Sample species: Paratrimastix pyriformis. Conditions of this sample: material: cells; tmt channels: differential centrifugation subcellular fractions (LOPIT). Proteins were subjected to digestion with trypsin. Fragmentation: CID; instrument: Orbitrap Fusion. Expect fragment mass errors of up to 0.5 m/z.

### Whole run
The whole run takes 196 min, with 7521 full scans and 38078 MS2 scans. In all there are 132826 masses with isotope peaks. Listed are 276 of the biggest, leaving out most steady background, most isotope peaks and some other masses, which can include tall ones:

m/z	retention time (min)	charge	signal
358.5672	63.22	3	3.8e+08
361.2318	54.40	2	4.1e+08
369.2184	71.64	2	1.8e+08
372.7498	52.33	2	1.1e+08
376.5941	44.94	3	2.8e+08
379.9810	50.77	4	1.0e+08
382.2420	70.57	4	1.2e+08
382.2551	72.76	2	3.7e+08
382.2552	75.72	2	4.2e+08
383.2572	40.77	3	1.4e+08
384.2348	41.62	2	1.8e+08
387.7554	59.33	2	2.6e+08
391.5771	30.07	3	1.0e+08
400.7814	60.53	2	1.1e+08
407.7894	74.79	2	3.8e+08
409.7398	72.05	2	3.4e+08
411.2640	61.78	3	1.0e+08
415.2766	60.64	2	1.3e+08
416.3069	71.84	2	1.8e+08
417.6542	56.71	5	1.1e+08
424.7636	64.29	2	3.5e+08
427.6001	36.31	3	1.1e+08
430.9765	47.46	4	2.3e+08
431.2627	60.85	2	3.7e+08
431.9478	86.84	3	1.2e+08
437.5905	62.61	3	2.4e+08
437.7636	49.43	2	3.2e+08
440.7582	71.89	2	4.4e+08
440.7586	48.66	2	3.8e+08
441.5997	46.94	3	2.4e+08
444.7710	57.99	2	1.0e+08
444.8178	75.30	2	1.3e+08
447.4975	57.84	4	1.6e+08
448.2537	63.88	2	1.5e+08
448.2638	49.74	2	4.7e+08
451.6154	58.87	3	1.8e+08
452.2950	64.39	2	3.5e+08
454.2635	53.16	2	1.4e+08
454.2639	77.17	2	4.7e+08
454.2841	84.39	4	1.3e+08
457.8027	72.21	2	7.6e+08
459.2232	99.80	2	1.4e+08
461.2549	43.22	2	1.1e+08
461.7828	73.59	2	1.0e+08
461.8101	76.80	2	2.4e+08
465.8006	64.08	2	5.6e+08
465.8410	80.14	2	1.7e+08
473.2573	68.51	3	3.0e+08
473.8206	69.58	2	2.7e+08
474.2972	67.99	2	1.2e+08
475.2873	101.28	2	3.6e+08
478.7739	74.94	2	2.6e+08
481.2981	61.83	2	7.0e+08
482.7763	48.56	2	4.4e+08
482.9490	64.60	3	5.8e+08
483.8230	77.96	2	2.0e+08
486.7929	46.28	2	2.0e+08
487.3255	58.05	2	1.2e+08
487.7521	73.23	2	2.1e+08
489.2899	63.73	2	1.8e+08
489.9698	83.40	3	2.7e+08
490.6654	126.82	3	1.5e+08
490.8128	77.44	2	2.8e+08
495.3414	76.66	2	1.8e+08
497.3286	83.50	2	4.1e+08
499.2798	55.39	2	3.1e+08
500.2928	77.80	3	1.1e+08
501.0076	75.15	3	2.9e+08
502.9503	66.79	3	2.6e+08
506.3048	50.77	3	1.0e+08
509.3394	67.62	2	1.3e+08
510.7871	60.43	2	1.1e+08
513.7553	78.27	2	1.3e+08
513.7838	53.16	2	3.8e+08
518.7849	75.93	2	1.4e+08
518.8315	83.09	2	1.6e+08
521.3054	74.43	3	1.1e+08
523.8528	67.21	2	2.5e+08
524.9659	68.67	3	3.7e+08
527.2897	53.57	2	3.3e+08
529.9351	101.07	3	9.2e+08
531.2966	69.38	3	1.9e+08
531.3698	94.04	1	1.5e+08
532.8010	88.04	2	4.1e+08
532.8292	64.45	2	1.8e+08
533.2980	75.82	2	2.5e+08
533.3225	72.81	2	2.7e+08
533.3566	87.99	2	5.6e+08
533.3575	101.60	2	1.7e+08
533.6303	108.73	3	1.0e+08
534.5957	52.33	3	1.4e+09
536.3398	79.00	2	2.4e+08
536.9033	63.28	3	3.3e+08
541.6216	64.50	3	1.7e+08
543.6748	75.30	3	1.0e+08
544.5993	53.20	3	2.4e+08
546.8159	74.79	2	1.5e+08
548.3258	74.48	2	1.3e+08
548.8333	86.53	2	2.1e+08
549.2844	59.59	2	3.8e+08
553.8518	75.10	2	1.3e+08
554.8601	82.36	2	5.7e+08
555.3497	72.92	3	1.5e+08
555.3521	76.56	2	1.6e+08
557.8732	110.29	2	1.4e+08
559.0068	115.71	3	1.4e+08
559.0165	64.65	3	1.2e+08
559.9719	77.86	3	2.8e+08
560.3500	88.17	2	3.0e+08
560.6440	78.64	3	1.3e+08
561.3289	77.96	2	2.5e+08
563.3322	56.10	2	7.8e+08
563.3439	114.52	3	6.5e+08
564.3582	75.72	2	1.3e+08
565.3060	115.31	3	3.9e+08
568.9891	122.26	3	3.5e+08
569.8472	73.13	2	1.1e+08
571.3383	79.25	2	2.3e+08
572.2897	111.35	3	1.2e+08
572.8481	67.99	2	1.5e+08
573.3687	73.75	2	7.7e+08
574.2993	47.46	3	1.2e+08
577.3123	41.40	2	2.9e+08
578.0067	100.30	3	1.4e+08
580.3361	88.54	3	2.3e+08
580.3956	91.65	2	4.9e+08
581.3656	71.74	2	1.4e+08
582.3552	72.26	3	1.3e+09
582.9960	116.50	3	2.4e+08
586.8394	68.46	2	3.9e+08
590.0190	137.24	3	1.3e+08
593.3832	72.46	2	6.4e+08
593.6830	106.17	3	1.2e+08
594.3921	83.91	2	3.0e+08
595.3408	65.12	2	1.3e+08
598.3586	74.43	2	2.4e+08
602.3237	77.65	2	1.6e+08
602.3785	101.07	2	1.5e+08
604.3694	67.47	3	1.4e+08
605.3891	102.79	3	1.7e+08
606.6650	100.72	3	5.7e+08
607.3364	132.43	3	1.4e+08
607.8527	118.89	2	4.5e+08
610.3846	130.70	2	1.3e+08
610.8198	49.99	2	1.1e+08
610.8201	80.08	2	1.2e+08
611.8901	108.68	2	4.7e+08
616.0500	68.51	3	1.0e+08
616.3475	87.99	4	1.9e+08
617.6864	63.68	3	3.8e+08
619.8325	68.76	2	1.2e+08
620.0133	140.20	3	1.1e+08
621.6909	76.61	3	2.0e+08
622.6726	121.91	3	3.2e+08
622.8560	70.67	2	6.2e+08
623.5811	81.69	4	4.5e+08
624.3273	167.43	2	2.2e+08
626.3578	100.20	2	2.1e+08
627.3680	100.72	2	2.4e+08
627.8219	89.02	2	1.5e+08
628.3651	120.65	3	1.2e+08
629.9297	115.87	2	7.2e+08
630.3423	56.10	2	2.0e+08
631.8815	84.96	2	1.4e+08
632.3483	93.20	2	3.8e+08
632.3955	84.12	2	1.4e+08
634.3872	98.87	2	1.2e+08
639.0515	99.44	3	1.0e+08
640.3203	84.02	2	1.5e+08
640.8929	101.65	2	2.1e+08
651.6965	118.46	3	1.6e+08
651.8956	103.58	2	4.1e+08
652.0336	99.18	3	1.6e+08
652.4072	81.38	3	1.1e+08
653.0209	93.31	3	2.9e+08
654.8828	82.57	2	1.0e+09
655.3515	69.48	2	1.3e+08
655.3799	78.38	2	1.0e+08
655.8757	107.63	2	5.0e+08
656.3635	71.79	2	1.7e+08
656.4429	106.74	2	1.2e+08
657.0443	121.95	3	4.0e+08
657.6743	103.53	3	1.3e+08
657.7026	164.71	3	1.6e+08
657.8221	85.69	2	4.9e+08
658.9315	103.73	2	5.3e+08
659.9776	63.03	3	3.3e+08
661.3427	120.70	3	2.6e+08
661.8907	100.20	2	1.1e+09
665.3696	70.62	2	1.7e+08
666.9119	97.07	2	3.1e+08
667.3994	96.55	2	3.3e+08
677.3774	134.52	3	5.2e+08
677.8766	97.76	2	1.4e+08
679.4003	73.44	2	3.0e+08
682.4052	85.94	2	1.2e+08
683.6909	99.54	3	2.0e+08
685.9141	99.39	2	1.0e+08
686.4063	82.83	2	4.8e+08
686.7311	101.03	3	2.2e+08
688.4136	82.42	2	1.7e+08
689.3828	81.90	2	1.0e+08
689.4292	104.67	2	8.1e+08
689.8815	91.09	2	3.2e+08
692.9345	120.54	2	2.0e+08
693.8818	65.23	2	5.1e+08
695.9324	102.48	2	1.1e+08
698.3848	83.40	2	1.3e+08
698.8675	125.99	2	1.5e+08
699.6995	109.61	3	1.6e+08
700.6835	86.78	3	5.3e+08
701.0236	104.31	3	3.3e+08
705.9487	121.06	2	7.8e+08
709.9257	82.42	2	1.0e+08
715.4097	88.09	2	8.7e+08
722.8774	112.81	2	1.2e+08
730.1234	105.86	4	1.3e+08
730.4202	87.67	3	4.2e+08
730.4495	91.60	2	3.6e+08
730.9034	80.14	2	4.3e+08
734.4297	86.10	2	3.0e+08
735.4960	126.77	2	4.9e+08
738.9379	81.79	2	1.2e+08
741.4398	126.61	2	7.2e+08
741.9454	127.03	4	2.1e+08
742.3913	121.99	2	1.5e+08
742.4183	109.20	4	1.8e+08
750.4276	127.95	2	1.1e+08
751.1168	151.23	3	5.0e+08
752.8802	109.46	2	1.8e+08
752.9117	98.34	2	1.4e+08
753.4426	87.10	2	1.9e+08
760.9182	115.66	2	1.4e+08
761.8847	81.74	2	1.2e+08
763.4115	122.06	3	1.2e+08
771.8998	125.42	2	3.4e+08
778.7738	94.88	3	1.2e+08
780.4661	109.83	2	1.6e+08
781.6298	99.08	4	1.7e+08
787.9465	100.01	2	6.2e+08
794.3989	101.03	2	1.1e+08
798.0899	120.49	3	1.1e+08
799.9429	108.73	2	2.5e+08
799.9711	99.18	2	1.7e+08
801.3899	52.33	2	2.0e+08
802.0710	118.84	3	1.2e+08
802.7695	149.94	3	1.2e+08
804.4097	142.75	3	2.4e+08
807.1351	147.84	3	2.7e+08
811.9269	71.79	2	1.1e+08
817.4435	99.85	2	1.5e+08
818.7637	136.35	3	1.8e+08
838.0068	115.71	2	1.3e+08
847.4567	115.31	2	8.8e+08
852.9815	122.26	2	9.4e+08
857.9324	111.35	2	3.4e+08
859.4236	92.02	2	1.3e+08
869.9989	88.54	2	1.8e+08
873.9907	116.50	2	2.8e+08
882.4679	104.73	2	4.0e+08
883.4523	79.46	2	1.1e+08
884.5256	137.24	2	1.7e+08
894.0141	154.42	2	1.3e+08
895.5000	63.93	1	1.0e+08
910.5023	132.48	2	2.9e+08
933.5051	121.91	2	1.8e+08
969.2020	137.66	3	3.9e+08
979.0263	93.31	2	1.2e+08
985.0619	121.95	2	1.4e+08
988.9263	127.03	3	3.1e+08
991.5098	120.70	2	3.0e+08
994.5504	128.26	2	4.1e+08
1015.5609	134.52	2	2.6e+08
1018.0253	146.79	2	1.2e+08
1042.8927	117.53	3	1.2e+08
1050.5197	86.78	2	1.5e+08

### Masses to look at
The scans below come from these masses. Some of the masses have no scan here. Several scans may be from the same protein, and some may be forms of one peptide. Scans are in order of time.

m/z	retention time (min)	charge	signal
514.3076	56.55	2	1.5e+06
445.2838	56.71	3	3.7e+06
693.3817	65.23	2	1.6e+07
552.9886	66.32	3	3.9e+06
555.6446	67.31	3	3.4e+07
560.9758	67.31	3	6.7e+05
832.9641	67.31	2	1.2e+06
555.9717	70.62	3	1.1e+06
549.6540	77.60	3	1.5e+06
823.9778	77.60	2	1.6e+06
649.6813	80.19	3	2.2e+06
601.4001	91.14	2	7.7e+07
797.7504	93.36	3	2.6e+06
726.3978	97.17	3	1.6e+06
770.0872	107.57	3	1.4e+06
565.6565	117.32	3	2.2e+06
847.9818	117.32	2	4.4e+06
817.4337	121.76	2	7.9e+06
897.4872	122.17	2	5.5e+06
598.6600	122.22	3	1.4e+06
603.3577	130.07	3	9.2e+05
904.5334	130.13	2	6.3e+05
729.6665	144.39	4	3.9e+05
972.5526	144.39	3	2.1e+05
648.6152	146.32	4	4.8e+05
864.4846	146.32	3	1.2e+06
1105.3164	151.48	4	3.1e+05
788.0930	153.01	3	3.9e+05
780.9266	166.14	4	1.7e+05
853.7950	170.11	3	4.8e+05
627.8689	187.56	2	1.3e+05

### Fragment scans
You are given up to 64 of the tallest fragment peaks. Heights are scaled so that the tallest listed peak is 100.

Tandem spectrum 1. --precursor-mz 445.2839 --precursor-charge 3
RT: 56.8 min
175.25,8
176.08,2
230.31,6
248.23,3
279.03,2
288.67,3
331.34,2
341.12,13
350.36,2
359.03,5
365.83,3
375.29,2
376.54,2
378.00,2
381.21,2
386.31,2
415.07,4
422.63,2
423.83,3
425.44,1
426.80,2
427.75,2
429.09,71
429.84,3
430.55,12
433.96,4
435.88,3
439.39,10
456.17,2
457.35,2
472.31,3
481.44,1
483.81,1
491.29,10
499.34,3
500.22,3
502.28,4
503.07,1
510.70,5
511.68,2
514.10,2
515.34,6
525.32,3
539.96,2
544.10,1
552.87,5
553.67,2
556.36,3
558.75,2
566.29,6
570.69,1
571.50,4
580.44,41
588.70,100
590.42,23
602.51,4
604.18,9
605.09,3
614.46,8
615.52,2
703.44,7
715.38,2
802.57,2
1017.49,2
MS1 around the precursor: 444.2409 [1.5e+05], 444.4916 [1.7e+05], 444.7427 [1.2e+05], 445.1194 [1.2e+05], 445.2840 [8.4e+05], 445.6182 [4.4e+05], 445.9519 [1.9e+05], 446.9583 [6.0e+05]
Putative peptide: (tmt)-TC(cam)IVVK(tmt)R, fairly high, 85%
Source protein: NAD(P) transhydrogenase, mitochondrial (PAPYR_8461, B0F474)
Assignments:
175.25 → y(1)
331.34 → b(1)
365.83 → y(4)++
439.39 → p-H2O+++
491.29 → b(2)
502.28 → y(6)++
515.34 → y(2)-NH3
580.44 → b(6)++
604.18 → b(3)
605.09 → b(3) isotope
614.46 → y(3)-NH3
615.52 → y(3)-NH3 isotope
703.44 → b(4)

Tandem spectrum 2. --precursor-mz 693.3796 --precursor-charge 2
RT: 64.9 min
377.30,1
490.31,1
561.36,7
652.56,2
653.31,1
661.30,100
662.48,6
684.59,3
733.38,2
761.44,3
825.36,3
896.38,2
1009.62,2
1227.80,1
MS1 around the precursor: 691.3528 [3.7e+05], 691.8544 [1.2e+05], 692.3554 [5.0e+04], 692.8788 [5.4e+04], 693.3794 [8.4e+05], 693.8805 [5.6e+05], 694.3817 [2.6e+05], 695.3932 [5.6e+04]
Putative peptide: (tmt)-M(ox)LYGDANK(tmt), fairly high, 90%
Source protein: NAD(P) transhydrogenase, mitochondrial (PAPYR_8461, B0F474)
Assignments:
561.36 → y(3)
653.31 → b(3)
684.59 → p-H2O++
733.38 → y(5)
825.36 → b(5)

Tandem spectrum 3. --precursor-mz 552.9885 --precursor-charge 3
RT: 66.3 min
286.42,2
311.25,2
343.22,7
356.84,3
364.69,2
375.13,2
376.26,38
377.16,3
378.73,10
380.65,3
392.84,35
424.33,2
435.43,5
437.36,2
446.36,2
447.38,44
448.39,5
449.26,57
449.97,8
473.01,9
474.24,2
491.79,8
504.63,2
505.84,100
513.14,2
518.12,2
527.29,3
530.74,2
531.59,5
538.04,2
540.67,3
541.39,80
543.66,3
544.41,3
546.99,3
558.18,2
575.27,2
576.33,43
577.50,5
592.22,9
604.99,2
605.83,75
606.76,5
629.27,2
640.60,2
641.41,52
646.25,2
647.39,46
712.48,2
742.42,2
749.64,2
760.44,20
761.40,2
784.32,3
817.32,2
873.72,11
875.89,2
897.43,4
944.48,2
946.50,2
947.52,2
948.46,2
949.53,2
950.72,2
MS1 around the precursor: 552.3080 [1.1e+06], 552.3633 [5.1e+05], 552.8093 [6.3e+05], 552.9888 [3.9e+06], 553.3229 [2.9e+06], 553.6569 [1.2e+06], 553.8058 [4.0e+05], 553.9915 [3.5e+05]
Putative peptide: (tmt)-GHM(ox)NVLLAEAK(tmt), high, 99%
Source protein: NAD(P) transhydrogenase, mitochondrial (PAPYR_8461, B0F474)
Assignments:
343.22 → b(4)++
376.26 → y(1)
377.16 → y(1) isotope
380.65 → y(5)++
392.84 → b(5)++
424.33 → b(2)
447.38 → y(2)
448.39 → y(2) isotope
449.26 → b(6)++
505.84 → b(7)++
541.39 → b(8)++
576.33 → y(3)
577.50 → y(3) isotope
605.83 → b(9)++
641.41 → b(10)++
647.39 → y(4)
760.44 → y(5)
761.40 → y(5) isotope
784.32 → b(5)
873.72 → y(6)
897.43 → b(6)

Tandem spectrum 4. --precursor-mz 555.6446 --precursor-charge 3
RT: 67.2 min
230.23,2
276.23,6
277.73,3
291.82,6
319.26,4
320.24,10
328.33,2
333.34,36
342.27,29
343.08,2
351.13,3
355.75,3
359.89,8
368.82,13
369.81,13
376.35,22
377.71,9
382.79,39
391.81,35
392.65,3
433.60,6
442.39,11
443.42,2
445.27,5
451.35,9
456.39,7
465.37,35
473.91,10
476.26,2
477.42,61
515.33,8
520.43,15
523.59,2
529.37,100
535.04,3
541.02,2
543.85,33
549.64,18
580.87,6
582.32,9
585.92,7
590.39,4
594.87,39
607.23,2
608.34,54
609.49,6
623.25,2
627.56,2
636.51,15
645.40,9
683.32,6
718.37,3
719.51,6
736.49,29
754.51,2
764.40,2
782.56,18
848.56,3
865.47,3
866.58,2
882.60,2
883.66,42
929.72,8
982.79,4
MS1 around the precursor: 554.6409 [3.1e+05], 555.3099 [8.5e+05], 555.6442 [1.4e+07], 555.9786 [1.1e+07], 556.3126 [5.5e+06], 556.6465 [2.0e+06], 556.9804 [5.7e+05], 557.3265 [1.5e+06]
Putative peptide: (tmt)-SQHTVFQMTK(tmt), high, 99%
Source protein: NAD(P) transhydrogenase, mitochondrial (PAPYR_8461, B0F474)
Assignments:
291.82 → b(3)++
342.27 → b(4)++
368.82 → y(4)++
376.35 → y(1)
382.79 → b(5)-H2O++
391.81 → b(5)++
442.39 → y(5)++
445.27 → b(2)
456.39 → b(6)-H2O++
465.37 → b(6)++
477.42 → y(2)
520.43 → b(7)-H2O++
529.37 → b(7)++
549.64 → p-H2O+++
582.32 → b(3)
585.92 → b(8)-H2O++
590.39 → y(3)-H2O
594.87 → b(8)++
608.34 → y(3)
609.49 → y(3) isotope
636.51 → b(9)-H2O++
645.40 → b(9)++
683.32 → b(4)
719.51 → y(4)-NH3
736.49 → y(4)
782.56 → b(5)
883.66 → y(5)
929.72 → b(6)

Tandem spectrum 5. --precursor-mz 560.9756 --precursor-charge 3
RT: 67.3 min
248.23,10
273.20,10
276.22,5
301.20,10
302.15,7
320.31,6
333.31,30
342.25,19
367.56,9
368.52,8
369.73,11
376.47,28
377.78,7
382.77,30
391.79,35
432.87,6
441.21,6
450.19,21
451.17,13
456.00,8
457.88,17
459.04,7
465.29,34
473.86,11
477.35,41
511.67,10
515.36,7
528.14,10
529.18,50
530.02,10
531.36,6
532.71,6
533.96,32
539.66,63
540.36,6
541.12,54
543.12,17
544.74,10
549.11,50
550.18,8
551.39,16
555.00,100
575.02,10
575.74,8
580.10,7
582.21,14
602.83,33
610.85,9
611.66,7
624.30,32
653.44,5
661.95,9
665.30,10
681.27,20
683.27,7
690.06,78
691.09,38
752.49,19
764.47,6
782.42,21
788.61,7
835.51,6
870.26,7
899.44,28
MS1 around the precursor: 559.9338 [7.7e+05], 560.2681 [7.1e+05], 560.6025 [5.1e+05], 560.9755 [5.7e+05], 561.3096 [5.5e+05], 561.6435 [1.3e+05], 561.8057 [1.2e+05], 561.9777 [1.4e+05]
Compared with scan 4, this peptide measures about 15.99 Da heavier. The peaks in common include that scan's b(4), b(4)++, b(5), b(5)++, b(6)++, b(7)++, y(1) and y(2). Moved by the same mass, divided by the ion's charge: that scan's b(8)++ to 602.83, b(9)++ to 653.44, y(3) to 624.30, y(4) to 752.49, y(5) to 899.44.
Putative peptide: (tmt)-SQHTVFQM(ox)TK(tmt), high, 99%
Source protein: NAD(P) transhydrogenase, mitochondrial (PAPYR_8461, B0F474)
Assignments:
342.25 → b(4)++
376.47 → y(1)
382.77 → b(5)-H2O++
391.79 → b(5)++
450.19 → y(5)++
465.29 → b(6)++
477.35 → y(2)
529.18 → b(7)++
555.00 → p-H2O+++
582.21 → b(3)
602.83 → b(8)++
624.30 → y(3)
653.44 → b(9)++
665.30 → b(4)-H2O
683.27 → b(4)
752.49 → y(4)
764.47 → b(5)-H2O
782.42 → b(5)
899.44 → y(5)

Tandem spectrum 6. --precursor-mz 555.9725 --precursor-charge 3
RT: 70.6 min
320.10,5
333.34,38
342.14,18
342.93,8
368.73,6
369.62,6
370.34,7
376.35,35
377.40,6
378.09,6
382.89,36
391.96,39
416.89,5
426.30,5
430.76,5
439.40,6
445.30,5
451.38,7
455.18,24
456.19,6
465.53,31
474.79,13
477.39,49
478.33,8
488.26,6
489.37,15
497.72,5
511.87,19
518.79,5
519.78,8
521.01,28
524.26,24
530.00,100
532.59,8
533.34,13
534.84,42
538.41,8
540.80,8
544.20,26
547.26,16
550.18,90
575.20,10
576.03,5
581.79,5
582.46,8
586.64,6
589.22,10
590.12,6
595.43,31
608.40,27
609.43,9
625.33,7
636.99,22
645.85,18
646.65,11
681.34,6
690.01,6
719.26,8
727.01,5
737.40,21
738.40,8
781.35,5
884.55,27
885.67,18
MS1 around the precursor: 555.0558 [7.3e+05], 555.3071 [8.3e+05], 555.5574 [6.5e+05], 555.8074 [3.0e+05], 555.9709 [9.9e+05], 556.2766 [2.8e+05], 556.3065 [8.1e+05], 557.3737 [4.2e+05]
Relative to scan 4, the neutral mass is about 0.98 Da heavier. The peaks in common include scan 4's b(2), b(3), b(5)++, b(6)++, b(9)++, y(1), y(2) and y(3).
Putative peptide: (tmt)-SQHTVFQ(deam)MTK(tmt), high, 99%
Source protein: NAD(P) transhydrogenase, mitochondrial (PAPYR_8461, B0F474)
Assignments:
376.35 → y(1)
377.40 → y(1) isotope
382.89 → b(5)-H2O++
391.96 → b(5)++
445.30 → b(2)
465.53 → b(6)++
477.39 → y(2)
478.33 → y(2) isotope
521.01 → b(7)-H2O++
530.00 → b(7)++
550.18 → p-H2O+++
582.46 → b(3)
595.43 → b(8)++
608.40 → y(3)
609.43 → y(3) isotope
636.99 → b(9)-H2O++
645.85 → b(9)++
737.40 → y(4)
738.40 → y(4) isotope
884.55 → y(5)
885.67 → y(5) isotope

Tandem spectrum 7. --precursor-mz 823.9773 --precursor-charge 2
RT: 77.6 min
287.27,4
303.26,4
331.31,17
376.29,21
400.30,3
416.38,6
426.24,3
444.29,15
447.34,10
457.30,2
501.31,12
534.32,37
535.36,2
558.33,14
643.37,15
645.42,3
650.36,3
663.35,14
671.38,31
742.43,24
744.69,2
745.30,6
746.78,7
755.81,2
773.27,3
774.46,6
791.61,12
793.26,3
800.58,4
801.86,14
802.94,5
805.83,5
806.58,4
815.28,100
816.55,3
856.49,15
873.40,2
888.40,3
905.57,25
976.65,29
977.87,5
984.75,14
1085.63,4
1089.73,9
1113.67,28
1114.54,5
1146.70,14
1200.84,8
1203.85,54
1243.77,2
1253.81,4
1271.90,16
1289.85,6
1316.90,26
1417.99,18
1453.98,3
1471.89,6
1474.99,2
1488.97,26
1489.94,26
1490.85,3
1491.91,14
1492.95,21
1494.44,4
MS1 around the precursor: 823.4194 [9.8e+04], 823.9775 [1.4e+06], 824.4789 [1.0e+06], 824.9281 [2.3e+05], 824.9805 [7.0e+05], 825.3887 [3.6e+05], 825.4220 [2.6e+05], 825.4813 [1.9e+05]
Putative peptide: (tmt)-TLGGLANQESAK(tmt), high, 99%
Source protein: NAD(P) transhydrogenase, mitochondrial (PAPYR_8461, B0F474)
Assignments:
303.26 → a(1)
331.31 → b(1)
376.29 → y(1)
416.38 → a(2)
426.24 → b(2)-H2O
444.29 → b(2)
447.34 → y(2)
501.31 → b(3)
534.32 → y(3)
535.36 → y(3) isotope
558.33 → b(4)
643.37 → a(5)
645.42 → y(4)-H2O
663.35 → y(4)
671.38 → b(5)
742.43 → b(6)
774.46 → y(5)-NH3
791.61 → y(5)
815.28 → p-H2O++
856.49 → b(7)
888.40 → y(6)-NH3
905.57 → y(6)
976.65 → y(7)
984.75 → b(8)
1085.63 → a(9)
1089.73 → y(8)
1113.67 → b(9)
1114.54 → b(9) isotope
1146.70 → y(9)
1200.84 → b(10)
1203.85 → y(10)
1243.77 → a(11)
1253.81 → b(11)-H2O
1271.90 → b(11)
1316.90 → y(11)

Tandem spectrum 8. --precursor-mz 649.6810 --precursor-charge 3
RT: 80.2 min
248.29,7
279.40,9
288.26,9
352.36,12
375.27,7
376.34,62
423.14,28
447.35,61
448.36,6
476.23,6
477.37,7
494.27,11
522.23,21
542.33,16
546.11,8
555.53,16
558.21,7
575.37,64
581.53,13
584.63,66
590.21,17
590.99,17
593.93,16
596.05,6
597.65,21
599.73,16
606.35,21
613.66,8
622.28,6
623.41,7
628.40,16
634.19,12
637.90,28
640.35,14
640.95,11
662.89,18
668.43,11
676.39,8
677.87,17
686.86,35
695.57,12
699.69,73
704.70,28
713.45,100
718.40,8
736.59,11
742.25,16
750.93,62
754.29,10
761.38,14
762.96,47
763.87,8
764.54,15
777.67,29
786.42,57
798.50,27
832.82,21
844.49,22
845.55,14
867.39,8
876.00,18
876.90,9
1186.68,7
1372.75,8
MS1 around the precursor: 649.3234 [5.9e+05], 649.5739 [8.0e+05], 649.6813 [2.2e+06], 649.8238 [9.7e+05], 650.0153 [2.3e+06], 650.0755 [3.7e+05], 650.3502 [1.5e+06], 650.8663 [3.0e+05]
Putative peptide: FGFAVTIQHNAGEQAK(tmt), high, 99%
Source protein: NAD(P) transhydrogenase, mitochondrial (PAPYR_8461, B0F474)
Assignments:
288.26 → y(3)++
352.36 → b(3)
376.34 → y(1)
423.14 → b(4)
447.35 → y(2)
448.36 → y(2) isotope
476.23 → y(11)+++
494.27 → a(5)
522.23 → b(5)
542.33 → y(8)++
575.37 → y(3)
593.93 → b(11)++
606.35 → y(9)++
622.28 → b(12)++
623.41 → b(6)
662.89 → y(10)++
677.87 → b(13)-H2O++
686.86 → b(13)++
713.45 → y(11)++
718.40 → b(7)-H2O
736.59 → b(7)
750.93 → b(14)++
761.38 → y(5)
762.96 → y(12)++
777.67 → b(15)-H2O++
786.42 → b(15)++
798.50 → y(13)++
1186.68 → b(11)
1372.75 → b(13)

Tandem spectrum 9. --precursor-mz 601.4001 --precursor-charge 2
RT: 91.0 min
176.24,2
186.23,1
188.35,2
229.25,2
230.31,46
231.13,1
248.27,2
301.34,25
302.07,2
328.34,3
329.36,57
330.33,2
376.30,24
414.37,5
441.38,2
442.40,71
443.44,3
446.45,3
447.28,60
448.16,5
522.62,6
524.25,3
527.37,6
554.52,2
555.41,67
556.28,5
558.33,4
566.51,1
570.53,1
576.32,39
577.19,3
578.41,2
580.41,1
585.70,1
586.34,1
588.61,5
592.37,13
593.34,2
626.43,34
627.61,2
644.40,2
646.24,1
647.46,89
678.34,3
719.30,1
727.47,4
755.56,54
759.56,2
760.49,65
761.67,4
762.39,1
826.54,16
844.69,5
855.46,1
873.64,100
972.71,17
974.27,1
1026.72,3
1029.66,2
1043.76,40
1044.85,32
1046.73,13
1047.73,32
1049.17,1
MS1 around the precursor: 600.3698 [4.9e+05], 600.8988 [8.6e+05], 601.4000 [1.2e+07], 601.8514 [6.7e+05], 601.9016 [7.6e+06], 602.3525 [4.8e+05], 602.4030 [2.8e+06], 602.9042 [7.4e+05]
Compared with scan 3, this peptide measures about 455.16 Da lighter. The peaks in common include that scan's y(1), y(2), y(3), y(4), y(5) and y(6). Shifted by that mass: that scan's b(5) to 329.36 (b(1) here), b(6) to 442.40 (b(2) here).
Putative peptide: (tmt)-VLLAEAK(tmt), high, 99%
Source protein: NAD(P) transhydrogenase, mitochondrial (PAPYR_8461, B0F474)
Assignments:
301.34 → a(1)
329.36 → b(1)
376.30 → y(1)
414.37 → a(2)
442.40 → b(2)
443.44 → b(2) isotope
447.28 → y(2)
448.16 → y(2) isotope
527.37 → a(3)
555.41 → b(3)
556.28 → b(3) isotope
558.33 → y(3)-H2O
576.32 → y(3)
577.19 → y(3) isotope
592.37 → p-H2O++
626.43 → b(4)
627.61 → b(4) isotope
647.46 → y(4)
727.47 → a(5)
755.56 → b(5)
760.49 → y(5)
761.67 → y(5) isotope
826.54 → b(6)
873.64 → y(6)

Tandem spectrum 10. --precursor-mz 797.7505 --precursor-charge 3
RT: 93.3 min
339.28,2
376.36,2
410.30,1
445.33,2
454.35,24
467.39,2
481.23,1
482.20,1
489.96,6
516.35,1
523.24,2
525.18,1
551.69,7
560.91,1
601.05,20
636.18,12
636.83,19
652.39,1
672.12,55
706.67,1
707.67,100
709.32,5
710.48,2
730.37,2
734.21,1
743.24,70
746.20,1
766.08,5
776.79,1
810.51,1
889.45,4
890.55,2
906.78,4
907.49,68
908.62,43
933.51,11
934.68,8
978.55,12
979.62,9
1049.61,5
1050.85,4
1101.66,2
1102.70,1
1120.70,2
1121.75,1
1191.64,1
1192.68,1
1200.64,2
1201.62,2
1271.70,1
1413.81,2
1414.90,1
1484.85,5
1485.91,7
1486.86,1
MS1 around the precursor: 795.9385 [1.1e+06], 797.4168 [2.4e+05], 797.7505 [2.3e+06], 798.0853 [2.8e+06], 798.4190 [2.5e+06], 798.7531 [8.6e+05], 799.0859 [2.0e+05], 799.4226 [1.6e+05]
Putative peptide: (tmt)-GGFGEGAGAPAVAAAAPTGEM(ox)K(tmt), high, 99%
Source protein: NAD(P) transhydrogenase, mitochondrial (PAPYR_8461, B0F474)
Assignments:
339.28 → b(5)++
454.35 → y(6)++
489.96 → y(7)++
523.24 → y(2)
601.05 → b(12)++
636.18 → b(13)++
672.12 → b(14)++
707.67 → b(15)++
709.32 → y(4)
710.48 → y(4) isotope
743.24 → b(16)++
889.45 → y(6)-H2O
890.55 → y(6)-H2O isotope
907.49 → y(6)
908.62 → y(6) isotope
933.51 → b(9)
934.68 → b(9) isotope
978.55 → y(7)
979.62 → y(7) isotope
1049.61 → y(8)
1200.64 → b(12)
1201.62 → b(12) isotope
1271.70 → b(13)
1413.81 → b(15)
1414.90 → b(15) isotope
1484.85 → b(16)

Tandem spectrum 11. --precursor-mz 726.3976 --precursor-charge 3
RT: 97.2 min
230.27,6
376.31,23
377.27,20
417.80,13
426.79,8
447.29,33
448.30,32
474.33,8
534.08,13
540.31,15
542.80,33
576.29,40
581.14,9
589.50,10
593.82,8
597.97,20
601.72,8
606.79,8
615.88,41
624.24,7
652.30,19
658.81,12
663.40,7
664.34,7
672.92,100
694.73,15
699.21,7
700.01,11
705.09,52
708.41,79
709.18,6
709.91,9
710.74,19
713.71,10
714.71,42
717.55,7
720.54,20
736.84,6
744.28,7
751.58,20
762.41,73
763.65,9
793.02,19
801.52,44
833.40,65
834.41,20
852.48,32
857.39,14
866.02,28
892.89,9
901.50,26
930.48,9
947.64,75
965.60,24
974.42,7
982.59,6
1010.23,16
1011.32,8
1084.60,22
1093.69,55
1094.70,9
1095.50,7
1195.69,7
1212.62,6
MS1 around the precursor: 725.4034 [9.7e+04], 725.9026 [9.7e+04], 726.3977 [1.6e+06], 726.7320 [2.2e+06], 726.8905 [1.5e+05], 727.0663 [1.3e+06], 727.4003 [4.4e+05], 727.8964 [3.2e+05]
Against scan 8, this peptide measures about 230.15 Da heavier. The peaks in common include scan 8's y(1), y(2), y(8)++ and y(11)++. Moved by the same mass, divided by the ion's charge: scan 8's b(13)++ to 801.52, b(14)++ to 866.02.
Putative peptide: (tmt)-FGFAVTIQHNAGEQ(deam)AK(tmt), high, 99%
Source protein: NAD(P) transhydrogenase, mitochondrial (PAPYR_8461, B0F474)
Assignments:
376.31 → y(1)
426.79 → b(6)++
447.29 → y(2)
474.33 → y(7)++
542.80 → y(8)++
576.29 → y(3)
597.97 → y(9)-H2O++
615.88 → b(9)++
652.30 → b(4)
663.40 → y(10)++
672.92 → b(10)++
705.09 → y(11)-H2O++
708.41 → b(11)++
713.71 → y(11)++
720.54 → p-H2O+++
736.84 → b(12)++
751.58 → b(5)
762.41 → y(5)
801.52 → b(13)++
833.40 → y(6)
834.41 → y(6) isotope
852.48 → b(6)
866.02 → b(14)++
930.48 → y(7)-NH3
947.64 → y(7)
965.60 → b(7)
1084.60 → y(8)
1093.69 → b(8)
1094.70 → b(8) isotope
1195.69 → y(9)-NH3
1212.62 → y(9)

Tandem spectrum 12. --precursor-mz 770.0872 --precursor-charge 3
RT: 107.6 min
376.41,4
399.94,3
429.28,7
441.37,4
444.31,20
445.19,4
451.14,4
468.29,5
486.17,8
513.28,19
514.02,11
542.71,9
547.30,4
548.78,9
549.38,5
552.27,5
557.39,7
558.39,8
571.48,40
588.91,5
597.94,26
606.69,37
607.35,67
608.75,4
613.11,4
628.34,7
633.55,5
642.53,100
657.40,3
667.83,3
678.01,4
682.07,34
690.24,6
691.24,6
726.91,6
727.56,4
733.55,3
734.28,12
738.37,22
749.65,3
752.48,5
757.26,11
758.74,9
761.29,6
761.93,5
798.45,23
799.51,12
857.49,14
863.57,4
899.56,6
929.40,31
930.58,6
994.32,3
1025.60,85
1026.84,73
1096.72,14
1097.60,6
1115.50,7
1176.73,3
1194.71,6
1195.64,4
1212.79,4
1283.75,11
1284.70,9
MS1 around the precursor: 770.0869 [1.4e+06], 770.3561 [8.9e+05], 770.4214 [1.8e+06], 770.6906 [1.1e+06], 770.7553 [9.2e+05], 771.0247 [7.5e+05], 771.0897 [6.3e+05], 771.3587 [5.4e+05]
Putative peptide: (tmt)-DIVAGLTQGGAAPAPAAAAATER, fairly high, 90%
Source protein: NAD(P) transhydrogenase, mitochondrial (PAPYR_8461, B0F474)
Assignments:
429.28 → y(9)++
513.28 → y(11)++
547.30 → y(5)
548.78 → y(12)++
557.39 → b(3)
571.48 → b(10)++
597.94 → b(11)-H2O++
606.69 → b(11)++
628.34 → b(4)
642.53 → b(12)++
657.40 → a(5)
682.07 → b(13)-H2O++
798.45 → b(6)
799.51 → b(6) isotope
857.49 → y(9)
899.56 → b(7)
1025.60 → y(11)
1096.72 → y(12)
1097.60 → y(12) isotope
1194.71 → b(11)-H2O
1195.64 → b(11)-H2O isotope
1212.79 → b(11)
1283.75 → b(12)
1284.70 → b(12) isotope

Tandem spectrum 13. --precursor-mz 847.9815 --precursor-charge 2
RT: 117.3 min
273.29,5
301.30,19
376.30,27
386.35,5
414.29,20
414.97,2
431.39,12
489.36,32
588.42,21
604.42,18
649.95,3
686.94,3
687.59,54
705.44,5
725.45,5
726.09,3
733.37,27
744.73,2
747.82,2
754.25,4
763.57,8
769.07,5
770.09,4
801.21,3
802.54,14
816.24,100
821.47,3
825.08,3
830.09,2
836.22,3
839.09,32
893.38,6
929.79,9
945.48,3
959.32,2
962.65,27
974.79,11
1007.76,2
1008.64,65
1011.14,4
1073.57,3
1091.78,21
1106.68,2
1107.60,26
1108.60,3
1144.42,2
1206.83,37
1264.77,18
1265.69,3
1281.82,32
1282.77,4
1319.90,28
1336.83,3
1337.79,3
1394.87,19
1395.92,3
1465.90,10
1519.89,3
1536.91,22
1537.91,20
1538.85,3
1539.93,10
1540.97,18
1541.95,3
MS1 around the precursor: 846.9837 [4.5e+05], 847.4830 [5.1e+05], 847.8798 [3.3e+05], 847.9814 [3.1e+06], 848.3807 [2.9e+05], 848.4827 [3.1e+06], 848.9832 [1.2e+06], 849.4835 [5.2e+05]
Putative peptide: (tmt)-AIW(kyn)EC(cam)DVVLK(tmt), fairly high, 90%
Source protein: NAD(P) transhydrogenase, mitochondrial (PAPYR_8461, B0F474)
Assignments:
273.29 → a(1)
301.30 → b(1)
376.30 → y(1)
386.35 → a(2)
414.29 → b(2)
489.36 → y(2)
588.42 → y(3)
604.42 → b(3)
687.59 → y(4)
705.44 → a(4)
733.37 → b(4)
802.54 → y(5)
839.09 → p-H2O++
893.38 → b(5)
945.48 → y(6)-NH3
962.65 → y(6)
1008.64 → b(6)
1073.57 → y(7)-H2O
1091.78 → y(7)
1107.60 → b(7)
1108.60 → b(7) isotope
1206.83 → b(8)
1264.77 → y(8)-NH3
1265.69 → y(8)-NH3 isotope
1281.82 → y(8)
1282.77 → y(8) isotope
1319.90 → b(9)
1394.87 → y(9)
1395.92 → y(9) isotope

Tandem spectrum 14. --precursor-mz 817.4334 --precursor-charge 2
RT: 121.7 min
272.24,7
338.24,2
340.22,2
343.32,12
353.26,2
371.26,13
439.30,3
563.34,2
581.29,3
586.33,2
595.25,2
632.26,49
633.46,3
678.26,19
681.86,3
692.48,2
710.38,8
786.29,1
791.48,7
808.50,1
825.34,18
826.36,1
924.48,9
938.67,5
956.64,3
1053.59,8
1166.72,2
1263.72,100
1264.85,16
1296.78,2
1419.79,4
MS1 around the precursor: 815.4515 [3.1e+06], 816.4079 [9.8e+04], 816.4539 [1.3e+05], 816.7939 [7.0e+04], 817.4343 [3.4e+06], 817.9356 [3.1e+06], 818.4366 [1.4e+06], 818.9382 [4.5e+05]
Putative peptide: TIGVPLEVFPNEYR, high, 99%
Source protein: NAD(P) transhydrogenase, mitochondrial (PAPYR_8461, B0F474)
Assignments:
272.24 → b(3)
338.24 → y(2)
343.32 → a(4)
353.26 → b(4)-H2O
371.26 → b(4)
632.26 → y(10)++
678.26 → y(5)
681.86 → y(11)++
692.48 → b(7)-H2O
791.48 → b(8)-H2O
825.34 → y(6)
826.36 → y(6) isotope
924.48 → y(7)
938.67 → b(9)-H2O
956.64 → b(9)
1053.59 → y(8) or b(10)
1263.72 → y(10)
1264.85 → y(10) isotope
1296.78 → b(12)
1419.79 → y(12)

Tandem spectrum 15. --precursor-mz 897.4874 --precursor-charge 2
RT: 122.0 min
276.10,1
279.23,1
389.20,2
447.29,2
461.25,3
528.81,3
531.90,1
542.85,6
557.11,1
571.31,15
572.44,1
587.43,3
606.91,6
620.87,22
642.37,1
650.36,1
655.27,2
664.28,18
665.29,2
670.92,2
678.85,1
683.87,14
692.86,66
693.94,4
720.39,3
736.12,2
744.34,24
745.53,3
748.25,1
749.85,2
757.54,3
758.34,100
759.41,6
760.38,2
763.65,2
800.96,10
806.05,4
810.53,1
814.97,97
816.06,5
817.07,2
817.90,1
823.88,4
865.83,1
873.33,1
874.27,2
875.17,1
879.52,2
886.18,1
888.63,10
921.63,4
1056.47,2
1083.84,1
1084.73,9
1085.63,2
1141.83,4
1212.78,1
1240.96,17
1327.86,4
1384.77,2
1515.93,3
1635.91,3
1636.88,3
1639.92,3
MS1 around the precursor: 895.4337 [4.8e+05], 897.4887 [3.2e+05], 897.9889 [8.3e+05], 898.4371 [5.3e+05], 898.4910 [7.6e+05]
Putative peptide: (tmt)-K(tmt)GNYYGVSGMLF, high, 99%
Source protein: NAD(P) transhydrogenase, mitochondrial (PAPYR_8461, B0F474)
Assignments:
279.23 → y(2)
571.31 → b(6)++
587.43 → b(1)
620.87 → b(7)++
664.28 → b(8)++
692.86 → b(9)++
758.34 → b(3)
759.41 → b(3) isotope
814.97 → b(11)++
888.63 → p-H2O++
921.63 → b(4)
1084.73 → b(5)
1085.63 → b(5) isotope
1141.83 → b(6)
1240.96 → b(7)
1327.86 → b(8)
1384.77 → b(9)
1515.93 → b(10)

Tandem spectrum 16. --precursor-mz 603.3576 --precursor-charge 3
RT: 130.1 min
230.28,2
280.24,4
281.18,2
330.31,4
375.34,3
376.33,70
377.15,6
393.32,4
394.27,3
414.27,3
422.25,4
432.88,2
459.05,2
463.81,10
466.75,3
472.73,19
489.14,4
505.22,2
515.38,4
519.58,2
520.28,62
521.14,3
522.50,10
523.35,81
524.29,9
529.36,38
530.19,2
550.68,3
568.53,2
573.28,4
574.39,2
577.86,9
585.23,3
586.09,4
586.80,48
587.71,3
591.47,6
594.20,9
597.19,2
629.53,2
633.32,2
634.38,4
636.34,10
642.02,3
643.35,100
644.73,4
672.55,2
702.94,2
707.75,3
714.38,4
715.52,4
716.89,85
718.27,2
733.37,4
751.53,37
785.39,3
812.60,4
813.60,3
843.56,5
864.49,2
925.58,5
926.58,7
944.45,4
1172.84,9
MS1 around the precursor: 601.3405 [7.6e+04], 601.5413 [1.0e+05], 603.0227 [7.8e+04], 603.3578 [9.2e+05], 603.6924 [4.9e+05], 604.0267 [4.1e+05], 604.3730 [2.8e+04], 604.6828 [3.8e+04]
Putative peptide: (tmt)-AITAQETIDLFK(tmt), high, 99%
Source protein: NAD(P) transhydrogenase, mitochondrial (PAPYR_8461, B0F474)
Assignments:
376.33 → y(1)
377.15 → y(1) isotope
414.27 → b(2)
422.25 → b(6)++
432.88 → y(5)++
463.81 → b(7)-H2O++
472.73 → b(7)++
515.38 → b(3)
520.28 → b(8)-H2O++
523.35 → y(2)
524.29 → y(2) isotope
529.36 → b(8)++
577.86 → b(9)-H2O++
586.80 → b(9)++
636.34 → y(3)
643.35 → b(10)++
714.38 → b(5)
716.89 → b(11)++
751.53 → y(4)
843.56 → b(6)
864.49 → y(5)
926.58 → b(7)-H2O
944.45 → b(7)
1172.84 → b(9)

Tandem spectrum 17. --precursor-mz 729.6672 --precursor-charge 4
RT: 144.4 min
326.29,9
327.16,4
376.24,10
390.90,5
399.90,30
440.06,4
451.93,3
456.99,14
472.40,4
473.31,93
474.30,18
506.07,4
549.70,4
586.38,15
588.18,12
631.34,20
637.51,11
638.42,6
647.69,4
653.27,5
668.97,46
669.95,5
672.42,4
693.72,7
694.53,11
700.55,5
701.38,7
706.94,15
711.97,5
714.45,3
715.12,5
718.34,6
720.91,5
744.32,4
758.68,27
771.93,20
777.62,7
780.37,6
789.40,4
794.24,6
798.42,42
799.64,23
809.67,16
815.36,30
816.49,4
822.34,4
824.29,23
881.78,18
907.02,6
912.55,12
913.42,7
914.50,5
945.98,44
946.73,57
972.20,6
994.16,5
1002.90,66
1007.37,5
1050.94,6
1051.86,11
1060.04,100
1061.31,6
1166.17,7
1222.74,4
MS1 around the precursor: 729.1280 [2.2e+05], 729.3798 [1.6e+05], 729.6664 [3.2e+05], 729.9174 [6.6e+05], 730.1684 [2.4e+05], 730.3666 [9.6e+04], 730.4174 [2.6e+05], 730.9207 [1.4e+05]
Putative peptide: (tmt)-K(tmt)VPYDIVLEMDEINPDLPK(tmt), high, 99%
Source protein: NAD(P) transhydrogenase, mitochondrial (PAPYR_8461, B0F474)
Assignments:
376.24 → y(1)
399.90 → y(5)++
456.99 → y(6)++
473.31 → y(2)
474.30 → y(2) isotope
586.38 → y(3)
588.18 → b(6)++
637.51 → b(7)++
701.38 → y(4)
758.68 → b(9)++
798.42 → y(5)
824.29 → b(10)++
881.78 → b(11)++
912.55 → y(6)
913.42 → y(6) isotope
945.98 → b(12)++
1002.90 → b(13)++
1060.04 → b(14)++

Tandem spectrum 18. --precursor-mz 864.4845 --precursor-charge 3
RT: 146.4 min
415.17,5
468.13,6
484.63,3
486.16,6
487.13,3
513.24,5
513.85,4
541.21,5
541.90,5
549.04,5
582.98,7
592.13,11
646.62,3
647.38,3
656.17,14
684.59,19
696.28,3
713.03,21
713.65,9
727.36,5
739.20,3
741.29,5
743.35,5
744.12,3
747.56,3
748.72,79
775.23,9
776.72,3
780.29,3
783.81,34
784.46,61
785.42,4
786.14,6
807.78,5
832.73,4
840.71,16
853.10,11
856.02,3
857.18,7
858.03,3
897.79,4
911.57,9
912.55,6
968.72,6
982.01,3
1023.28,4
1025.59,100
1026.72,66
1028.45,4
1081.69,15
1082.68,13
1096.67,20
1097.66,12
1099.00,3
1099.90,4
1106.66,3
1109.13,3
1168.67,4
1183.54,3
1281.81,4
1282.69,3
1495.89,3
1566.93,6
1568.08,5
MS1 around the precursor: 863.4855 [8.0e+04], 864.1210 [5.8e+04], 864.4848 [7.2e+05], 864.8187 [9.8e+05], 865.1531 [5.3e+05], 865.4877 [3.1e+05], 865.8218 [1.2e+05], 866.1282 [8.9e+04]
Compared with scan 12, this peptide measures about 283.19 Da heavier. Recurring here: that scan's y(11) and y(12). Moved by the same mass, divided by the ion's charge: that scan's b(3) to 840.71 (b(6) here), b(4) to 911.57 (b(7) here), b(6) to 1081.69 (b(9) here), b(10)++ to 713.03 (b(13)++ here), b(11) to 1495.89 (b(14) here).
Putative peptide: (tmt)-VALDIVAGLTQGGAAPAPAAAAATER, fairly high, 90%
Source protein: NAD(P) transhydrogenase, mitochondrial (PAPYR_8461, B0F474)
Assignments:
592.13 → b(10)++
656.17 → b(11)++
684.59 → b(12)++
713.03 → b(13)++
748.72 → b(14)++
775.23 → b(15)-H2O++
783.81 → b(15)++
840.71 → b(6)
911.57 → b(7)
912.55 → b(7) isotope
968.72 → b(8)
1023.28 → b(21)++
1025.59 → y(11)
1026.72 → y(11) isotope
1081.69 → b(9)
1082.68 → b(9) isotope
1096.67 → y(12)
1097.66 → y(12) isotope
1281.81 → y(15)
1282.69 → y(15) isotope
1495.89 → b(14)
1566.93 → b(15)
1568.08 → b(15) isotope

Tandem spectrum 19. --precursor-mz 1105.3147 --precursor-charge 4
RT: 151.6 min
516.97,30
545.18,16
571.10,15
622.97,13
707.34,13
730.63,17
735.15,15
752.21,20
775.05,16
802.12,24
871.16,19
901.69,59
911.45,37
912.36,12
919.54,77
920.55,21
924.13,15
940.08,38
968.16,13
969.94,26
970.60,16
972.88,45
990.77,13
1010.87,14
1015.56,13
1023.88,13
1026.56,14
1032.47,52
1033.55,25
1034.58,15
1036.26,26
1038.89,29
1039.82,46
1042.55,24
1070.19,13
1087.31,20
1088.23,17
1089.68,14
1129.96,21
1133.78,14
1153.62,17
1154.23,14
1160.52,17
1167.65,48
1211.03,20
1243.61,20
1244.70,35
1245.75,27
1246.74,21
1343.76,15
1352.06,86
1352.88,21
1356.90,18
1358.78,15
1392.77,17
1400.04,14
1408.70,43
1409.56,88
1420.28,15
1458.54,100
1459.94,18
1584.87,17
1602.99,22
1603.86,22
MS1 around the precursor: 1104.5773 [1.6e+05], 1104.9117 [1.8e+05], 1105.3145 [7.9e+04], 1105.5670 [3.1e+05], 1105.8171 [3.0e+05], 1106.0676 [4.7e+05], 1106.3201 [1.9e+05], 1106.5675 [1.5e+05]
Putative peptide: (tmt)-TDC(cam)TLVIGAN(deam)DIVNPDALDNPASPIANM(ox)PVIHAWEAK(tmt), low, 55% / (tmt)-TDC(cam)TLVIGANDIVN(deam)PDALDNPASPIANM(ox)PVIHAWEAK(tmt), very low, 15% / (tmt)-TDC(cam)TLVIGANDIVNPDALDN(deam)PASPIANM(ox)PVIHAWEAK(tmt), very low, 10%
Localization is not certain.
Source protein: NAD(P) transhydrogenase, mitochondrial (PAPYR_8461, B0F474), if the peptide is right
Assignments, taking the likeliest candidate:
707.34 → b(4)
901.69 → y(23)+++
911.45 → y(14)++
919.54 → b(6)
920.55 → b(6) isotope
970.60 → y(6)
972.88 → y(25)+++
990.77 → y(16)++
1032.47 → b(7)
1033.55 → b(7) isotope
1087.31 → y(18)-H2O++ or y(28)+++
1089.68 → b(8)
1129.96 → y(30)+++
1153.62 → y(19)++
1160.52 → b(9)
1167.65 → y(31)+++
1352.06 → y(23)++
1408.70 → y(24)++
1458.54 → y(25)++
1584.87 → b(13)-H2O
1602.99 → b(13)
1603.86 → b(13) isotope

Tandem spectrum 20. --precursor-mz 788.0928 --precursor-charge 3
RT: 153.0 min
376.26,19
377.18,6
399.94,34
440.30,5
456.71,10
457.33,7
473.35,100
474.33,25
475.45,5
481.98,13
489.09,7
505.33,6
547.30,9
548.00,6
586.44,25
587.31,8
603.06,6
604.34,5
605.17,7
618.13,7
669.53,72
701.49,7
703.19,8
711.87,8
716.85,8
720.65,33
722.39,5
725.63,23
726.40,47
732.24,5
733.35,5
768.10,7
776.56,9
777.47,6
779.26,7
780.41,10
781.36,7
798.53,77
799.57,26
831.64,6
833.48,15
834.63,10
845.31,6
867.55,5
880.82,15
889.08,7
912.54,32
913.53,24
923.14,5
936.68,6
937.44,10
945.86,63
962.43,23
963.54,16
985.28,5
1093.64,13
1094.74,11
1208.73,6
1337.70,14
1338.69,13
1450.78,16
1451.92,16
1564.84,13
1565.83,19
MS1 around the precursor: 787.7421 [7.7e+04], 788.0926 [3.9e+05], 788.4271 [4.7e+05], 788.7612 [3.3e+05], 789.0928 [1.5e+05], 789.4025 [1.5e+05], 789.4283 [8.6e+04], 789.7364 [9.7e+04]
Relative to scan 17, this peptide measures about 553.38 Da lighter. Shared peaks include scan 17's y(1), y(2), y(3), y(4), y(5), y(5)++, y(6) and y(6)++. Moved by the same mass, divided by the ion's charge: scan 17's b(9)++ to 481.98 (b(6)++ here), b(10)++ to 547.30 (b(7)++ here), b(12)++ to 669.53 (b(9)++ here).
Putative peptide: (tmt)-YDIVLEMDEINPDLPK(tmt), high, 99%
Source protein: NAD(P) transhydrogenase, mitochondrial (PAPYR_8461, B0F474)
Assignments:
376.26 → y(1)
377.18 → y(1) isotope
399.94 → y(5)++
456.71 → y(6)++
473.35 → y(2)
474.33 → y(2) isotope
481.98 → b(6)++
547.30 → b(7)++
586.44 → y(3)
587.31 → y(3) isotope
669.53 → b(9)++
701.49 → y(4)
716.85 → b(10)-H2O++
798.53 → y(5)
799.57 → y(5) isotope
831.64 → b(12)++
833.48 → b(5)
834.63 → b(5) isotope
889.08 → b(13)++
912.54 → y(6)
913.53 → y(6) isotope
936.68 → b(14)-H2O++
945.86 → b(14)++
962.43 → b(6)
963.54 → b(6) isotope
1093.64 → b(7)
1208.73 → b(8)
1337.70 → b(9)
1338.69 → b(9) isotope
1450.78 → b(10)
1451.92 → b(10) isotope
1564.84 → b(11)

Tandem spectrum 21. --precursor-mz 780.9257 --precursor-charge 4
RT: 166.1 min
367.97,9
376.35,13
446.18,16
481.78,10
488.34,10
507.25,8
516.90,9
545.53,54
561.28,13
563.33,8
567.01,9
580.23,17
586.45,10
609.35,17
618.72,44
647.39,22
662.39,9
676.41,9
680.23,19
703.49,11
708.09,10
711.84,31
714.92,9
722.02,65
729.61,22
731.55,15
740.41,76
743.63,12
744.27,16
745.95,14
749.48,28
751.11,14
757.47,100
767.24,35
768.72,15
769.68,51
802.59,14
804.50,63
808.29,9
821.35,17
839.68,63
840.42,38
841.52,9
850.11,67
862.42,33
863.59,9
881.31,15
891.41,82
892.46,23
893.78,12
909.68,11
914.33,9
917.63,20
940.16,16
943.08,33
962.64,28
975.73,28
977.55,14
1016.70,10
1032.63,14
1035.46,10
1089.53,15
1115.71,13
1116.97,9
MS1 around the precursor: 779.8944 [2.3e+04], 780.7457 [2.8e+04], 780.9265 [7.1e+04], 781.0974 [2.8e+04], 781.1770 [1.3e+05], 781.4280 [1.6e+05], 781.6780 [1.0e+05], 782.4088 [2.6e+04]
Putative peptide: (tmt)-SFVSVILGGFGEGAGAPAVAAAAPTGEMK(tmt), high, 99%
Source protein: NAD(P) transhydrogenase, mitochondrial (PAPYR_8461, B0F474)
Assignments:
376.35 → y(1)
507.25 → y(2)
563.33 → b(3)
676.41 → y(4)-NH3
722.02 → y(13)++
749.48 → b(5)
757.47 → y(14)++
767.24 → b(14)-H2O++
804.50 → b(15)++
840.42 → b(16)++
850.11 → y(17)++
862.42 → b(6)
863.59 → b(6) isotope
891.41 → y(6)
892.46 → y(6) isotope
943.08 → y(19)++
962.64 → y(7)
975.73 → b(7)
1016.70 → y(20)++
1032.63 → b(8)
1089.53 → b(9)
1115.71 → b(23)++

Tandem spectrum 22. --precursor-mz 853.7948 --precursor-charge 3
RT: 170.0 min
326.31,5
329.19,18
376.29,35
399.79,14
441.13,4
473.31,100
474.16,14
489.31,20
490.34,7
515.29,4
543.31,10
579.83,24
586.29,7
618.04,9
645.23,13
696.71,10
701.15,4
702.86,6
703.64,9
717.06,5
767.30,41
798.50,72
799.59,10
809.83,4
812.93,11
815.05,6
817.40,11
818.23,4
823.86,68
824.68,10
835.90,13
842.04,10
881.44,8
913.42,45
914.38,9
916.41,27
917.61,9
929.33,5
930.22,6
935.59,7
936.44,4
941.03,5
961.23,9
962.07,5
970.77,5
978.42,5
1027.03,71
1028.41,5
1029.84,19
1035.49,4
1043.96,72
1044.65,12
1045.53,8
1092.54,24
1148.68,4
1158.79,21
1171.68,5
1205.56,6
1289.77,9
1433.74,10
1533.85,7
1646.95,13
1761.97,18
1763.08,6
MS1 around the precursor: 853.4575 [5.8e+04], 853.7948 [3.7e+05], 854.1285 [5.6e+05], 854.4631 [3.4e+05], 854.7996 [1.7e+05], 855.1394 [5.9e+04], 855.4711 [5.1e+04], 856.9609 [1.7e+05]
Compared with scan 20, this peptide measures about 197.11 Da heavier. Shared peaks include that scan's y(1), y(2), y(3), y(5) and y(5)++. Moved by the same mass, divided by the ion's charge: scan 20's b(11) to 1761.97 (b(13) here), b(12)++ to 930.22 (b(14)++ here), b(14)++ to 1043.96 (b(16)++ here).
Putative peptide: (tmt)-VPYDIVLEMDEIN(deam)PDLPK(tmt), high, 99%
Source protein: NAD(P) transhydrogenase, mitochondrial (PAPYR_8461, B0F474)
Assignments:
329.19 → b(1)
376.29 → y(1)
399.79 → y(5)++
473.31 → y(2)
474.16 → y(2) isotope
579.83 → b(8)++
586.29 → y(3)
645.23 → b(9)++
702.86 → b(10)++
767.30 → b(11)++
798.50 → y(5)
799.59 → y(5) isotope
815.05 → b(12)-H2O++
817.40 → b(5)
818.23 → b(5) isotope
823.86 → b(12)++
881.44 → b(13)++
913.42 → y(6)
914.38 → y(6) isotope
916.41 → b(6)
930.22 → b(14)++
978.42 → b(15)-H2O++
1029.84 → b(7)
1043.96 → b(16)++
1092.54 → b(17)++
1158.79 → b(8)
1289.77 → b(9)
1533.85 → b(11)
1646.95 → b(12)
1761.97 → b(13)
1763.08 → b(13) isotope

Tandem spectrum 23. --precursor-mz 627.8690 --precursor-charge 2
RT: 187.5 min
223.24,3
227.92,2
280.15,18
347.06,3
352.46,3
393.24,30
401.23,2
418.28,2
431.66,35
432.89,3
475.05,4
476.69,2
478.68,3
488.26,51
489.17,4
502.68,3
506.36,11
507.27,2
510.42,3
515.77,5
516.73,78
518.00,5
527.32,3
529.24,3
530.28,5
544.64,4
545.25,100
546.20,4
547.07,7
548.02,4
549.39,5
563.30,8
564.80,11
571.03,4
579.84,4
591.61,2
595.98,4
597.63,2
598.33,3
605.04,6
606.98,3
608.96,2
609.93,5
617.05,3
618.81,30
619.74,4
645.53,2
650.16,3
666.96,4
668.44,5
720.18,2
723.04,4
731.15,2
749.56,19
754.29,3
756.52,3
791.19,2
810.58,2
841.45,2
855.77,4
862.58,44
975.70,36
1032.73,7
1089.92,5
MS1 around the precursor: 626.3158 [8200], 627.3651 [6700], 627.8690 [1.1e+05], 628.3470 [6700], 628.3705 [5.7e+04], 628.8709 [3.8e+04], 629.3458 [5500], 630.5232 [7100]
Against scan 21, the neutral mass is about 1865.95 Da lighter. Shared peaks include that scan's b(3), b(5), b(6), b(7) and b(8).
Putative peptide: (tmt)-SFVSVILGGF, high, 99%
Source protein: NAD(P) transhydrogenase, mitochondrial (PAPYR_8461, B0F474)
Assignments:
223.24 → y(2)
280.15 → y(3)
393.24 → y(4)
506.36 → y(5)
507.27 → y(5) isotope
545.25 → b(3)-H2O
546.20 → b(3)-H2O isotope
563.30 → b(3)
618.81 → p-H2O++
749.56 → b(5)
862.58 → b(6)
975.70 → b(7)
1032.73 → b(8)

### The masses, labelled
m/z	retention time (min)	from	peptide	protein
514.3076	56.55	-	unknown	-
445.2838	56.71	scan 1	(tmt)-TC(cam)IVVK(tmt)R	NAD(P) transhydrogenase, mitochondrial (B0F474)
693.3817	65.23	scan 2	(tmt)-M(ox)LYGDANK(tmt)	NAD(P) transhydrogenase, mitochondrial (B0F474)
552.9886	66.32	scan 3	(tmt)-GHM(ox)NVLLAEAK(tmt)	NAD(P) transhydrogenase, mitochondrial (B0F474)
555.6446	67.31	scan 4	(tmt)-SQHTVFQMTK(tmt)	NAD(P) transhydrogenase, mitochondrial (B0F474)
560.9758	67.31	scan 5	(tmt)-SQHTVFQM(ox)TK(tmt)	NAD(P) transhydrogenase, mitochondrial (B0F474)
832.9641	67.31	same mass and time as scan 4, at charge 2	(tmt)-SQHTVFQMTK(tmt)	NAD(P) transhydrogenase, mitochondrial (B0F474)
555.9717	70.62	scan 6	(tmt)-SQHTVFQ(deam)MTK(tmt)	NAD(P) transhydrogenase, mitochondrial (B0F474)
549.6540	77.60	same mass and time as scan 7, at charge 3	(tmt)-TLGGLANQESAK(tmt)	NAD(P) transhydrogenase, mitochondrial (B0F474)
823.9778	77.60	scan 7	(tmt)-TLGGLANQESAK(tmt)	NAD(P) transhydrogenase, mitochondrial (B0F474)
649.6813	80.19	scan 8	FGFAVTIQHNAGEQAK(tmt)	NAD(P) transhydrogenase, mitochondrial (B0F474)
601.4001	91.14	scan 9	(tmt)-VLLAEAK(tmt)	NAD(P) transhydrogenase, mitochondrial (B0F474)
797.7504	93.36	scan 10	(tmt)-GGFGEGAGAPAVAAAAPTGEM(ox)K(tmt)	NAD(P) transhydrogenase, mitochondrial (B0F474)
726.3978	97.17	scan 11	(tmt)-FGFAVTIQHNAGEQ(deam)AK(tmt)	NAD(P) transhydrogenase, mitochondrial (B0F474)
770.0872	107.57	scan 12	(tmt)-DIVAGLTQGGAAPAPAAAAATER	NAD(P) transhydrogenase, mitochondrial (B0F474)
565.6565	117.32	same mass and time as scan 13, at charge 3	(tmt)-AIW(kyn)EC(cam)DVVLK(tmt)	NAD(P) transhydrogenase, mitochondrial (B0F474)
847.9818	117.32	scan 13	(tmt)-AIW(kyn)EC(cam)DVVLK(tmt)	NAD(P) transhydrogenase, mitochondrial (B0F474)
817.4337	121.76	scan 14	TIGVPLEVFPNEYR	NAD(P) transhydrogenase, mitochondrial (B0F474)
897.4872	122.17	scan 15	(tmt)-K(tmt)GNYYGVSGMLF	NAD(P) transhydrogenase, mitochondrial (B0F474)
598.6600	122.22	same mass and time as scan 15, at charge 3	(tmt)-K(tmt)GNYYGVSGMLF	NAD(P) transhydrogenase, mitochondrial (B0F474)
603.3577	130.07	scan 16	(tmt)-AITAQETIDLFK(tmt)	NAD(P) transhydrogenase, mitochondrial (B0F474)
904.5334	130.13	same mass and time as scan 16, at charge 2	(tmt)-AITAQETIDLFK(tmt)	NAD(P) transhydrogenase, mitochondrial (B0F474)
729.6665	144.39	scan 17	(tmt)-K(tmt)VPYDIVLEMDEINPDLPK(tmt)	NAD(P) transhydrogenase, mitochondrial (B0F474)
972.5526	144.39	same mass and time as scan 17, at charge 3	(tmt)-K(tmt)VPYDIVLEMDEINPDLPK(tmt)	NAD(P) transhydrogenase, mitochondrial (B0F474)
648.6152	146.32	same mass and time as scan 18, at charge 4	(tmt)-VALDIVAGLTQGGAAPAPAAAAATER	NAD(P) transhydrogenase, mitochondrial (B0F474)
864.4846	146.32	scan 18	(tmt)-VALDIVAGLTQGGAAPAPAAAAATER	NAD(P) transhydrogenase, mitochondrial (B0F474)
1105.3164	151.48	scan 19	(tmt)-TDC(cam)TLVIGAN(deam)DIVNPDALDNPASPIANM(ox)PVIHAWEAK(tmt) (uncertain)	NAD(P) transhydrogenase, mitochondrial (B0F474), if the peptide is right
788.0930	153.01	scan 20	(tmt)-YDIVLEMDEINPDLPK(tmt)	NAD(P) transhydrogenase, mitochondrial (B0F474)
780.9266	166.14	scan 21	(tmt)-SFVSVILGGFGEGAGAPAVAAAAPTGEMK(tmt)	NAD(P) transhydrogenase, mitochondrial (B0F474)
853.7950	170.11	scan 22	(tmt)-VPYDIVLEMDEIN(deam)PDLPK(tmt)	NAD(P) transhydrogenase, mitochondrial (B0F474)
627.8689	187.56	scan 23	(tmt)-SFVSVILGGF	NAD(P) transhydrogenase, mitochondrial (B0F474)

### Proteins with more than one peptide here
- Scans 1, 2, 3, 4, 5, 6, 7, 8, 9, 10, 11, 12, 13, 14, 15, 16, 17, 18, 20, 21, 22 and 23: 19 peptides of NAD(P) transhydrogenase, mitochondrial (PAPYR_8461, B0F474). These scans cover residues 35-58, 299-339, 357-366, 388-416, 454-460, 481-514, 536-549, 563-578 and 597-606 of its 1151 residues. Scan 19 may belong here too.